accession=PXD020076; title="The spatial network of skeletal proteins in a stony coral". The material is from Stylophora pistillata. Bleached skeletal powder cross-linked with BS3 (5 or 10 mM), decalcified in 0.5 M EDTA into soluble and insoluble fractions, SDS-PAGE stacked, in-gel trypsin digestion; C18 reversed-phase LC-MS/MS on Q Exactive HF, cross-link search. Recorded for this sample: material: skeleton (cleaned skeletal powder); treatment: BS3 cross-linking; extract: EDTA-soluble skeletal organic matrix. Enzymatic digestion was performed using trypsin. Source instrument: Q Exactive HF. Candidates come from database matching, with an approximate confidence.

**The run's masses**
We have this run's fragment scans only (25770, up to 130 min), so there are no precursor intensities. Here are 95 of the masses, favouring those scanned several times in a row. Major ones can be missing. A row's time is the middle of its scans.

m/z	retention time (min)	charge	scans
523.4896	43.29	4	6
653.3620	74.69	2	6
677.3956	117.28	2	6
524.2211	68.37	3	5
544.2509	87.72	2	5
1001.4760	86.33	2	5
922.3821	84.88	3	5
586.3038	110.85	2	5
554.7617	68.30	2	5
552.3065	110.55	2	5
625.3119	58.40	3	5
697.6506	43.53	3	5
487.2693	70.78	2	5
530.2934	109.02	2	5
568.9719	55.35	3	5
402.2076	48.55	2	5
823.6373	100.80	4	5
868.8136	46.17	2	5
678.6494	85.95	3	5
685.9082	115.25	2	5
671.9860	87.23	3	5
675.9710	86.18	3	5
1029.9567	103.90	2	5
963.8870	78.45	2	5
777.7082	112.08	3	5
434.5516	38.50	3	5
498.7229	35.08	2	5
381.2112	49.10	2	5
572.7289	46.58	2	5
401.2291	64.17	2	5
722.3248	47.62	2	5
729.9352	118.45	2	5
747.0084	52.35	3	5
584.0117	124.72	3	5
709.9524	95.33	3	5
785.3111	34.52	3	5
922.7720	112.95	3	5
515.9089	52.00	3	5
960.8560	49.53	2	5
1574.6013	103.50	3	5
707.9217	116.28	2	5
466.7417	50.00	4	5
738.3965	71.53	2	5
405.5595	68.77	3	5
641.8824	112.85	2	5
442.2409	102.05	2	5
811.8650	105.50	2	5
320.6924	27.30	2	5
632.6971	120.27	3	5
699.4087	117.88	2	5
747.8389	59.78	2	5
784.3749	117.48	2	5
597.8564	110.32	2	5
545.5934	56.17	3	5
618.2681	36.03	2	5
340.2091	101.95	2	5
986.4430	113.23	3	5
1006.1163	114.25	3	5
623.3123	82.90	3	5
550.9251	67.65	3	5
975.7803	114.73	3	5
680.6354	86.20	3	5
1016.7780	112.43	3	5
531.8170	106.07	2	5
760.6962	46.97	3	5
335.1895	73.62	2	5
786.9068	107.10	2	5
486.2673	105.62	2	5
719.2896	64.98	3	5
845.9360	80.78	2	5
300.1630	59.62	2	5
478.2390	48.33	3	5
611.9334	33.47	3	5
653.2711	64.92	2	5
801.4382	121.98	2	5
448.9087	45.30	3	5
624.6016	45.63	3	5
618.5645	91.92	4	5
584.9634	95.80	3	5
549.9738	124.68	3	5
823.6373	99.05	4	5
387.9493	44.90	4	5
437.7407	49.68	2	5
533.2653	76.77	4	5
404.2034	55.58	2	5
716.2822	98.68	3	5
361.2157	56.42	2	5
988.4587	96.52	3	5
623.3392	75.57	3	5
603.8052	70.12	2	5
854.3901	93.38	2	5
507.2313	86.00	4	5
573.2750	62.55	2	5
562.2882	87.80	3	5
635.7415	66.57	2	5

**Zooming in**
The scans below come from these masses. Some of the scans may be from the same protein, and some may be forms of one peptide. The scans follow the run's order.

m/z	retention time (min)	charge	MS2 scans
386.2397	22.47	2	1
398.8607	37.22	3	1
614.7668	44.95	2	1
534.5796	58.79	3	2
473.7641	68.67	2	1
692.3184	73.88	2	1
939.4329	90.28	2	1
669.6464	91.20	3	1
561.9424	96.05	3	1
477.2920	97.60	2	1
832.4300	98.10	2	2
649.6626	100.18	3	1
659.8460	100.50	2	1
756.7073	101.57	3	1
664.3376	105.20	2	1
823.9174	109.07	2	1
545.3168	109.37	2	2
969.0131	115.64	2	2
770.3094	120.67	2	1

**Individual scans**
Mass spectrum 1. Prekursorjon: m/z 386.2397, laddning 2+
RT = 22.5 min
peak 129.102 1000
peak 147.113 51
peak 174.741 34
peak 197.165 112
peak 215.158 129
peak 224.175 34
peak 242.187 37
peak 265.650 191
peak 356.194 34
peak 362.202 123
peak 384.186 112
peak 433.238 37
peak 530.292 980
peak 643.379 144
Fragment matches: y1 +K at 147.113, y4 +SGA at 362.202, y5 +A at 433.238, y6 +P at 530.292, y6^2 at 265.650, y7 +L at 643.379, b2 +KL at 242.187, y1-18 at 129.102, b2-18 at 224.175, int PASGA at 384.186
Putative peptide: KLPASGAK
How sure: 99%

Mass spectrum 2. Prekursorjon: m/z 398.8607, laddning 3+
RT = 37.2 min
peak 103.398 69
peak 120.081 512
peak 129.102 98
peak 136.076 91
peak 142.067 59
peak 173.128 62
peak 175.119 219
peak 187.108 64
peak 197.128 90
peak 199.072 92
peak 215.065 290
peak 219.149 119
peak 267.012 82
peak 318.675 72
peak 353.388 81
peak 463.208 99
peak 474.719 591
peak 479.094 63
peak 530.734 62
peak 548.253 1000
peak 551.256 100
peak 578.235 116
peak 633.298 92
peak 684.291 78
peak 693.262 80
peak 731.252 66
Fragment matches: y1 +R at 175.119, y3 +QC(cam) at 463.208, y4 +D at 578.235, y5 +N(deam) at 693.262, y7^2 +VR at 474.719, y8^2 +F at 548.253, a2 at 219.149, imm F at 120.081
Putative peptide: VFVRN(deam)DQC(cam)R
How sure: 98%

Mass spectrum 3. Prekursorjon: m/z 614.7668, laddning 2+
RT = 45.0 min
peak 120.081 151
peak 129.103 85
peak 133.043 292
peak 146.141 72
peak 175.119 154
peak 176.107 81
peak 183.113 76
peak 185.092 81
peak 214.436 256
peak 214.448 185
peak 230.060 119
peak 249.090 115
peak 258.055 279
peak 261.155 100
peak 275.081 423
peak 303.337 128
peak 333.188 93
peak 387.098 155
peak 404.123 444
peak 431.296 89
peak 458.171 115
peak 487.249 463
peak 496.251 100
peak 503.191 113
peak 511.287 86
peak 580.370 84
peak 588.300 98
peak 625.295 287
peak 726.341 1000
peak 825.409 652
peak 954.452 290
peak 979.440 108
Fragment matches: y1 +R at 175.119, y3 +SA at 333.188, y4 +Y at 496.251, y5 +E at 625.295, y6 +T at 726.341, y7 +V at 825.409, y8 +E at 954.452, b2 +C(cam)N at 275.081, b3 +E at 404.123, b4 +V at 503.191, b2-17 at 258.055, b3-17 at 387.098, a1 at 133.043
Putative peptide: C(cam)NEVTEYSAR
How sure: 99%

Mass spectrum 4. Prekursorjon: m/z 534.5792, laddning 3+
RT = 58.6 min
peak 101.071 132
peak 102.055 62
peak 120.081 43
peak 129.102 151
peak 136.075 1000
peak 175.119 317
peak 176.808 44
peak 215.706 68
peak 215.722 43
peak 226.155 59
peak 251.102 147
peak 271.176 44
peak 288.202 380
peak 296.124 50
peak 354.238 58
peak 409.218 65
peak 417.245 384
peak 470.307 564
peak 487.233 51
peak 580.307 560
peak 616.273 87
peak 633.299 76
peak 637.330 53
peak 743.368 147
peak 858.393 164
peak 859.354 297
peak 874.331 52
Fragment matches: y1 +R at 175.119, y2 +I at 288.202, y3 +E at 417.245, y4 +Y at 580.307, y5 +Y at 743.368, y6 +D at 858.393, b2 +KP at 226.155, b4 +C(cam)T at 487.233, b5 +E at 616.273, b7 +QD at 859.354, y2-17 at 271.176, imm Q at 101.071, imm E at 102.055, imm Y at 136.075
Putative peptide: KPC(cam)TEQDYYEIR
How sure: 99%

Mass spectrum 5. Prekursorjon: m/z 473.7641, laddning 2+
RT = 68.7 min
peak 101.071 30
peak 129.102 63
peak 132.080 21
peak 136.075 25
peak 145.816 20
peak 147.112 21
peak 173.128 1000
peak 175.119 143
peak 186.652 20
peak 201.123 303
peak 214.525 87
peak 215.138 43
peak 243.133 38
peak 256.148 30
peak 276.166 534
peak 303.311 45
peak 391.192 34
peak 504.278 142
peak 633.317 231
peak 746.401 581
Fragment matches: y1 +R at 175.119, y2 +T at 276.166, y3 +D at 391.192, y4 +I at 504.278, y5 +E at 633.317, y6 +L at 746.401, b2 +TV at 201.123, a2 at 173.128, int LE-28 at 215.138, int LE at 243.133
Putative peptide: TVLEIDTR
How sure: 99%

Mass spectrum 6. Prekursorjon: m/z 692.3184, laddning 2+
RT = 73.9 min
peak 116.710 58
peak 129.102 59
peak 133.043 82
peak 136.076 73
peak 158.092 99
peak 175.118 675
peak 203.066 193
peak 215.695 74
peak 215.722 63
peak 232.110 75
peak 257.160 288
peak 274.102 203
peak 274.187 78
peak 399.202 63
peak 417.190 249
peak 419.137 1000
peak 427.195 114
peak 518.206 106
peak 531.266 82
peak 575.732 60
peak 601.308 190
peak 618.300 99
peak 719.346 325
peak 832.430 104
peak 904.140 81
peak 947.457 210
Fragment matches: y1 +R at 175.118, y4 +PVC(cam) at 531.266, y5 +S at 618.300, y6 +T at 719.346, y7 +L at 832.430, y8 +N(deam) at 947.457, b2 +SD at 203.066, b3 +A at 274.102, y1-17 at 158.092, y3-17 at 417.190, imm C(cam) at 133.043, imm Y at 136.076
Putative peptide: SDAYN(deam)LTSPVC(cam)R
How sure: 90%

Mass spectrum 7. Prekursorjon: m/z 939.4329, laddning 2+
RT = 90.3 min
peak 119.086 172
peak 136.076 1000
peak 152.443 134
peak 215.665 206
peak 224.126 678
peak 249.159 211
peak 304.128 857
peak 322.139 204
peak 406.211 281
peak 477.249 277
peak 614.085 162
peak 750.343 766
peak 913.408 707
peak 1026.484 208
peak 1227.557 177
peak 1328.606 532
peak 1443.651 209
Fragment matches: y3 +C(cam)VK at 406.211, y4 +A at 477.249, y7 +GSE at 750.343, y8 +Y at 913.408, y9 +L at 1026.484, y11 +SN at 1227.557, y12 +T at 1328.606, y13 +N(deam) at 1443.651, b3 +GTY at 322.139, b3-18 at 304.128, imm Y at 136.076
Putative peptide: GTYLN(deam)TSNLYGSEAC(cam)VK
How sure: 90%

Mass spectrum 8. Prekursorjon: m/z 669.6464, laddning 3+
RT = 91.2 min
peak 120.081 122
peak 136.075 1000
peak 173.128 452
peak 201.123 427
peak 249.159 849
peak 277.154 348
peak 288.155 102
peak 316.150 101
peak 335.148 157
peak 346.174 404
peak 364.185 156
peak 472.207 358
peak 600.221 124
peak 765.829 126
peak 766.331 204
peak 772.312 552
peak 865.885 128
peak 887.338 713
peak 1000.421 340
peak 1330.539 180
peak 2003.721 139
Fragment matches: y2 +C(cam)R at 335.148, y3 +H at 472.207, y7 at 772.312, y8 +D at 887.338, y9 +I at 1000.421, y12 +N(deam)NT at 1330.539, y14^2 +SI at 765.829, y16^2 +SI at 865.885, b2 +IY at 277.154, b3 +S at 364.185, b3-18 at 346.174, a2 at 249.159, int SI-28 at 173.128, int SI at 201.123, int SIS at 288.155, int SIN(deam) at 316.150, imm Y at 136.075, y14^2 M+1 at 766.331
Putative peptide: IYSISIN(deam)NTIDGGADHC(cam)R
How sure: 55%
Next best: IYSISINN(deam)TIDGGADHC(cam)R 40%

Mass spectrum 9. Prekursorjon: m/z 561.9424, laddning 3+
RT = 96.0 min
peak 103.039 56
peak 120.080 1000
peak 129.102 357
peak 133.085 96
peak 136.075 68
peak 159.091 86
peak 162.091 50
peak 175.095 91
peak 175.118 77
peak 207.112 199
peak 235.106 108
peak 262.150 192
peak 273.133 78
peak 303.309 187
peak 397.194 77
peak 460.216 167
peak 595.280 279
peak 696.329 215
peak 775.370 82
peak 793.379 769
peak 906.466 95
Fragment matches: y1 +R at 175.118, y2 +S at 262.150, y5 +GFE at 595.280, y6 +T at 696.329, y7 +P at 793.379, y7^2 at 397.194, y8 +L at 906.466, b2 +FS at 235.106, y7-18 at 775.370, a2 at 207.112, imm F at 120.080, imm W at 159.091
Putative peptide: FSNWN(deam)KLPTGFESR
How sure: 45%
Next best: FSN(deam)WNKLPTGFESR 45%

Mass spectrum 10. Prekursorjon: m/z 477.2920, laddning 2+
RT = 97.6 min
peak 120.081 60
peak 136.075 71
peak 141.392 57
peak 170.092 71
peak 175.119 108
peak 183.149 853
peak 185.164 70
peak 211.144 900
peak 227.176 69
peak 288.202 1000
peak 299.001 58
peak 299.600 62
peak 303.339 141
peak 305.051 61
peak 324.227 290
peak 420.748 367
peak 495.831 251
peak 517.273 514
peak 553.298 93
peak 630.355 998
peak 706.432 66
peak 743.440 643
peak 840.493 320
Fragment matches: y1 +R at 175.119, y2 +L at 288.202, y5 +DNI at 630.355, y6 +L at 743.440, y7 +P at 840.493, y7^2 at 420.748, b2 +LP at 211.144, b3 +L at 324.227, b5 +DN at 553.298, a2 at 183.149, int IL at 227.176
Putative peptide: LPLDNILR
How sure: 99%

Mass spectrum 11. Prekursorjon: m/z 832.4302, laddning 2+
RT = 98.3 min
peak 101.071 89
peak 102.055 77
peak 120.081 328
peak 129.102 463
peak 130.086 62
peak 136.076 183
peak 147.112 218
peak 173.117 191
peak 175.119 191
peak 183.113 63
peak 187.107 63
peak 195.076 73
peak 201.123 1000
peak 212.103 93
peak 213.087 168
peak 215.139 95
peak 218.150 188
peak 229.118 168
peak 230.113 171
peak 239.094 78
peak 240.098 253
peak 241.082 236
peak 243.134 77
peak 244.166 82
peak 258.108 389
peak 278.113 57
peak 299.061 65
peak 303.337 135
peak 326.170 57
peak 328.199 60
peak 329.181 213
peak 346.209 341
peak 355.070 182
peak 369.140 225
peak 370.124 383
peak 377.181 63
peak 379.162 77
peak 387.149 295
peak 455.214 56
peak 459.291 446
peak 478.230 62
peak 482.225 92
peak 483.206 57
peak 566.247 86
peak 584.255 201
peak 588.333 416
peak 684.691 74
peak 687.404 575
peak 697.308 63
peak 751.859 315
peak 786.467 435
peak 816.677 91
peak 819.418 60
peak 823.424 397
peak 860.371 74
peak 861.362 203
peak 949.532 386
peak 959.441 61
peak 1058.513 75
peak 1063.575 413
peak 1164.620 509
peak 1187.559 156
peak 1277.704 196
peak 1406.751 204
Fragment matches: y1 +K at 147.112, y2 +A at 218.150, y3 +Q at 346.209, y4 +I at 459.291, y5 +E at 588.333, y6 +V at 687.404, y7 +V at 786.467, y8 +Y at 949.532, y9 +N at 1063.575, y10 +T at 1164.620, y11 +L at 1277.704, y12 +E at 1406.751, b2 +QE at 258.108, b3 +E at 387.149, y1-18 at 129.102, y1-17 at 130.086, y2-17 at 201.123, y3-18 at 328.199, y3-17 at 329.181, b2-18 at 240.098, b2-17 at 241.082, b3-18 at 369.140, b3-17 at 370.124, b4-18 at 482.225, b4-17 at 483.206, b5-17 at 584.255, b6-18 at 697.308, b7-18 at 860.371, b7-17 at 861.362, b8-18 at 959.441, b9-18 at 1058.513, b10-18 at 1187.559, a1 at 101.071, a2 at 230.113, precursor-18^2 at 823.424, int LT at 215.139, int VE at 229.118, int EL at 243.134, int NY at 278.113, int NYV at 377.181, int TNY at 379.162, int TNYV at 478.230, imm E at 102.055, imm Y at 136.076
Putative peptide: QEELTNYVVEIQAK
How sure: 99%

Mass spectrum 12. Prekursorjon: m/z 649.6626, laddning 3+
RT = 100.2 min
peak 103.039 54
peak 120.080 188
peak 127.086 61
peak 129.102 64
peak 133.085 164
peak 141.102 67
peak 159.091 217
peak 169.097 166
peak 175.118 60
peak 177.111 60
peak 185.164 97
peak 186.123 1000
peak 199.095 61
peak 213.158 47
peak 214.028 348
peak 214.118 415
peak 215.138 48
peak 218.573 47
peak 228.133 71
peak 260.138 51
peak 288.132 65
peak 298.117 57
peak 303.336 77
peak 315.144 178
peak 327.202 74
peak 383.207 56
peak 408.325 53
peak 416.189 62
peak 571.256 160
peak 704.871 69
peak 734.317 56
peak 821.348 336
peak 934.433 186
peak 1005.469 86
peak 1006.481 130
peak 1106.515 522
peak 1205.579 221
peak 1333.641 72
Fragment matches: y1 +R at 175.118, y5 at 571.256, y6 +Y at 734.317, y7 +S at 821.348, y8 +I at 934.433, y9 +A at 1005.469, y10 +T at 1106.515, y11 +V at 1205.579, y12 +Q at 1333.641, b2 +NV at 214.118, b3 +I at 327.202, a2 at 186.123, int VI-28 at 185.164, int VI at 213.158, int IT at 215.138, int QV at 228.133, int TW-28 at 260.138, int TW at 288.132, int WQ at 315.144, int TWQ at 416.189, imm W at 159.091
Putative peptide: NVITWQVTAISYGSHDR
How sure: 99%

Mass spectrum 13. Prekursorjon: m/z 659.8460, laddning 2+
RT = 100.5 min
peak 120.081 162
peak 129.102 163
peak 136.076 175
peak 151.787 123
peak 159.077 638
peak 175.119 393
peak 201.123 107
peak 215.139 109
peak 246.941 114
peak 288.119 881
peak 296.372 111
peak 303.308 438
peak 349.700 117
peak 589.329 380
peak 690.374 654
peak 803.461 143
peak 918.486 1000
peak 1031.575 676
Fragment matches: y1 +R at 175.119, y6 at 690.374, y8 +VE at 918.486, y9 +L at 1031.575, b2 +SA at 159.077, b3 +E at 288.119, int LS at 201.123
Putative peptide: SAELVEELSSVR
How sure: 90%

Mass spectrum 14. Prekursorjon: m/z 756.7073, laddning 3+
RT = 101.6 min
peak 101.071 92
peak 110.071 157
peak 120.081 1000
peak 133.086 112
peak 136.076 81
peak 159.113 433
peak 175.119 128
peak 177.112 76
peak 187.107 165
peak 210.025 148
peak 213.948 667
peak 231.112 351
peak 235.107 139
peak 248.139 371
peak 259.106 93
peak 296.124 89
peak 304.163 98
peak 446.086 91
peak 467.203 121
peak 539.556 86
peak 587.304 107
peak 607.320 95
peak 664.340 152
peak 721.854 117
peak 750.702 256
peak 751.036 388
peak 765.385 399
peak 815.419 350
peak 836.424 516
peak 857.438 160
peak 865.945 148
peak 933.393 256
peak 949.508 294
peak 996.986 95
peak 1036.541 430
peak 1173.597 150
Fragment matches: y1 +R at 175.119, y5 at 607.320, y5^2 at 304.163, y6 +G at 664.340, y7 +T at 765.385, y8 +A at 836.424, y9 +I at 949.508, y10 +S at 1036.541, y11 +H at 1173.597, y11^2 at 587.304, y16^2 at 815.419, y17^2 +T at 865.945, y14-17^2 at 721.854, y17-17^2 at 857.438, b2-17 at 259.106, a1 at 101.071, a2 at 248.139, precursor-18^3 at 750.702, precursor-17^3 at 751.036, int SF at 235.107, imm H at 110.071, imm F at 120.081
Putative peptide: QFN(deam)FTGLQGTHSIATGPSFTR
How sure: 80%
Next best: Q(deam)FNFTGLQGTHSIATGPSFTR 10%

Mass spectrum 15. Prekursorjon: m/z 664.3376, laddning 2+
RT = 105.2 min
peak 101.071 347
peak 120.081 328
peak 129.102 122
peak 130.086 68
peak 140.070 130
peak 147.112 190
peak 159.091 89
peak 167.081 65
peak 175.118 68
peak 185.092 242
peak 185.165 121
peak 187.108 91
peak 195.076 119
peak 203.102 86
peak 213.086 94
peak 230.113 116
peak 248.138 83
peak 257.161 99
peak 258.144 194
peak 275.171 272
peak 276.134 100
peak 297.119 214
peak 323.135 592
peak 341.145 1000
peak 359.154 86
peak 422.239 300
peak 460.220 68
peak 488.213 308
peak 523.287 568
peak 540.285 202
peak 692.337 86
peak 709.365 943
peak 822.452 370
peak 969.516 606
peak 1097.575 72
Fragment matches: y1 +K at 147.112, y2 +Q at 275.171, y3 +F at 422.239, y4 +T at 523.287, y5 +W at 709.365, y6 +I at 822.452, y7 +F at 969.516, y8 +Q at 1097.575, b3 +ETQ at 359.154, y1-18 at 129.102, y1-17 at 130.086, y2-18 at 257.161, y2-17 at 258.144, y5-17 at 692.337, y8-18^2 at 540.285, b2-18 at 213.086, b3-18 at 341.145, b4-18 at 488.213, a2 at 203.102, int TQ at 230.113, int QF-28 at 248.138, int QF at 276.134, imm Q at 101.071, imm F at 120.081, imm W at 159.091
Putative peptide: ETQFIWTFQK
How sure: 99%

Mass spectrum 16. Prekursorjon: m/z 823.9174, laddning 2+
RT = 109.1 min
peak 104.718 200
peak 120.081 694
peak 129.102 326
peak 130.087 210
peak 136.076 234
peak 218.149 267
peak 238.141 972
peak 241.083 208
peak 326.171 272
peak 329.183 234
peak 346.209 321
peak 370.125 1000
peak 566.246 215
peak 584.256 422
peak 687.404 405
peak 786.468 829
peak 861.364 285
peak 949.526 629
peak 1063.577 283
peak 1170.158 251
Against scan 11, the neutral mass is about 17.03 Da lighter. Recurring here: scan 11's y2, y3, y6, y7, y8 and y9. Shifted by that mass: that scan's b2 to 241.083, b3 to 370.125.
Fragment matches: y2 +AK at 218.149, y3 +Q at 346.209, y6 +VEI at 687.404, y7 +V at 786.468, y8 +Y at 949.526, y9 +N at 1063.577, b2 +(pyro)-QE at 241.083, b3 +E at 370.125, b5 +LT at 584.256, b7 +NY at 861.364, y1-18 at 129.102, y1-17 at 130.087, y3-17 at 329.183, b5-18 at 566.246, imm Y at 136.076
Putative peptide: (pyro)-QEELTNYVVEIQAK
How sure: 99%

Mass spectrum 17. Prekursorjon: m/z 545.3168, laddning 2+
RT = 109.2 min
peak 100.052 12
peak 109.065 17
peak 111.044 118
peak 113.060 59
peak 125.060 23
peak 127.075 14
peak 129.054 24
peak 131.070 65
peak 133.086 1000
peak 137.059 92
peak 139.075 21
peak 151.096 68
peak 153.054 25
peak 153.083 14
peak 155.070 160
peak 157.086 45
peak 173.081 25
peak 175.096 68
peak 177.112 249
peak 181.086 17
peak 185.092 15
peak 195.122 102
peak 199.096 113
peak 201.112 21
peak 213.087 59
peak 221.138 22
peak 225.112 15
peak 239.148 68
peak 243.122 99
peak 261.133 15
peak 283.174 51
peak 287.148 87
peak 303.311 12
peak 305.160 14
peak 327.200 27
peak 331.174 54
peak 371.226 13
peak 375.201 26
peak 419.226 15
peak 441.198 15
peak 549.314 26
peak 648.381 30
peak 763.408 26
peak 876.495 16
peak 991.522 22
Fragment matches: none
Putative peptide: no confident match

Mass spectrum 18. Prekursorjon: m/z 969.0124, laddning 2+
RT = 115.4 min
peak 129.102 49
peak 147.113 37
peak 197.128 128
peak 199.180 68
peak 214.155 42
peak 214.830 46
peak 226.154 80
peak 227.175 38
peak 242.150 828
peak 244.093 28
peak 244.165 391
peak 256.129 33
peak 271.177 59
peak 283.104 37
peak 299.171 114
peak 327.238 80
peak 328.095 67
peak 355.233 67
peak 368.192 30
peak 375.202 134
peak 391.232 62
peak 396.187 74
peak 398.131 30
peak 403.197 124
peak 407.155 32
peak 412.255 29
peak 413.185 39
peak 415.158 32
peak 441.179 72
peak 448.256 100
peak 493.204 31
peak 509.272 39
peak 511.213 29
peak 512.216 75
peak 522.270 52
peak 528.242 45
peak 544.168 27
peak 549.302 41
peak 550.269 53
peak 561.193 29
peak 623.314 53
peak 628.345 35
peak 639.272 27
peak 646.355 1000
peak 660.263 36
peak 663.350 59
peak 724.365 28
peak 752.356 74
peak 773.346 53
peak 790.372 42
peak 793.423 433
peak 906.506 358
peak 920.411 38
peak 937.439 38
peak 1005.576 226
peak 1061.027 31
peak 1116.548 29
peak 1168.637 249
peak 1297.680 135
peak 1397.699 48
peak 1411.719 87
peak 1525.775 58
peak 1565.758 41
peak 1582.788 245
Fragment matches: y1 +K at 147.113, y2 +P at 244.165, y3 +F at 391.232, y4 +G at 448.256, y5 +T at 549.302, y6 +P at 646.355, y7 +F at 793.423, y8 +L at 906.506, y9 +V at 1005.576, y10 +Y at 1168.637, y11 +E at 1297.680, y12 +N at 1411.719, y13 +N at 1525.775, y14 +G at 1582.788, b3 +GAL at 242.150, b4 +L at 355.233, b5 +G at 412.255, y1-18 at 129.102, y2-18 at 226.154, y6-18 at 628.345, y14-17 at 1565.758, b6-17 at 509.272, b7-17 at 623.314, b8-17 at 752.356, a3 at 214.155, a4 at 327.238, int LL-28 at 199.180, int LL at 227.175, int NE at 244.093, int PTG at 256.129, int FPTG at 403.197, int NEY at 407.155, int GNNE at 415.158
Putative peptide: GALLGNNEYVLFPTGFPK
How sure: 75%

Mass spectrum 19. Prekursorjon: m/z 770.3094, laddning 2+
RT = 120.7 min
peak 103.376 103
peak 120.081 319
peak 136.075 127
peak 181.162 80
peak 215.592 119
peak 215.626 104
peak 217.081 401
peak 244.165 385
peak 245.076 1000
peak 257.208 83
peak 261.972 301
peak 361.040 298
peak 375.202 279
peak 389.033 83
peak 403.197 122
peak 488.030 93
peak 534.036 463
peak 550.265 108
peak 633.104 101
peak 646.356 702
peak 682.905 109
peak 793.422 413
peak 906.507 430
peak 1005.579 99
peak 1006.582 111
Fragment matches: none
Putative peptide: not identified

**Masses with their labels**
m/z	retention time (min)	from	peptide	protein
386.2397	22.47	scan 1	KLPASGAK	UPF0577 protein KIAA1324-like (A0A2B4SJ47)
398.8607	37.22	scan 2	VFVRN(deam)DQC(cam)R	UPF0577 protein KIAA1324-like (A0A2B4SJ47)
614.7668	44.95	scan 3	C(cam)NEVTEYSAR	UPF0577 protein KIAA1324-like (A0A2B4SJ47)
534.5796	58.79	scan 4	KPC(cam)TEQDYYEIR	UPF0577 protein KIAA1324-like (A0A2B4SJ47)
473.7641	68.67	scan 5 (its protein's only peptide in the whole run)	TVLEIDTR	Col1a2 (rests on one peptide)
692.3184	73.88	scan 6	SDAYN(deam)LTSPVC(cam)R	UPF0577 protein KIAA1324-like (A0A2B4SJ47)
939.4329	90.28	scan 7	GTYLN(deam)TSNLYGSEAC(cam)VK	UPF0577 protein KIAA1324-like (A0A2B4SJ47)
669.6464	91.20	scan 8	IYSISIN(deam)NTIDGGADHC(cam)R (site uncertain)	UPF0577 protein KIAA1324-like (A0A2B4SJ47)
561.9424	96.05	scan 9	FSNWN(deam)KLPTGFESR (uncertain)	UPF0577 protein KIAA1324-like (A0A2B4SJ47)
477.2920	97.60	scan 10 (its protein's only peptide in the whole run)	LPLDNILR	Uncharacterized protein (A0A2B4S9P2) (rests on one peptide)
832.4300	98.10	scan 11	QEELTNYVVEIQAK	CNTN1
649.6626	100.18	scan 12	NVITWQVTAISYGSHDR	UPF0577 protein KIAA1324-like (A0A2B4SJ47)
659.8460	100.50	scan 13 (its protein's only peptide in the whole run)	SAELVEELSSVR	Uncharacterized protein (A0A2B4S7E1) (rests on one peptide)
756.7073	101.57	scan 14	QFN(deam)FTGLQGTHSIATGPSFTR (uncertain)	UPF0577 protein KIAA1324-like (A0A2B4SJ47)
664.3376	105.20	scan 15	ETQFIWTFQK	UPF0577 protein KIAA1324-like (A0A2B4SJ47)
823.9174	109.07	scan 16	(pyro)-QEELTNYVVEIQAK	CNTN1
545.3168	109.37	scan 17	unknown	-
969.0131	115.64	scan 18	GALLGNNEYVLFPTGFPK (uncertain)	-
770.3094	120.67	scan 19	unknown	-

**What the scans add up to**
- Scans 1, 2, 3, 4, 6, 7, 8, 9, 12, 14 and 15: 11 peptides of UPF0577 protein KIAA1324-like (AWC38_SpisGene5271, A0A2B4SJ47). These scans cover residues 99-112, 187-195, 226-242, 298-307, 316-327, 357-364, 537-546, 568-585, 617-633, 661-681 and 715-726 of its 979 residues.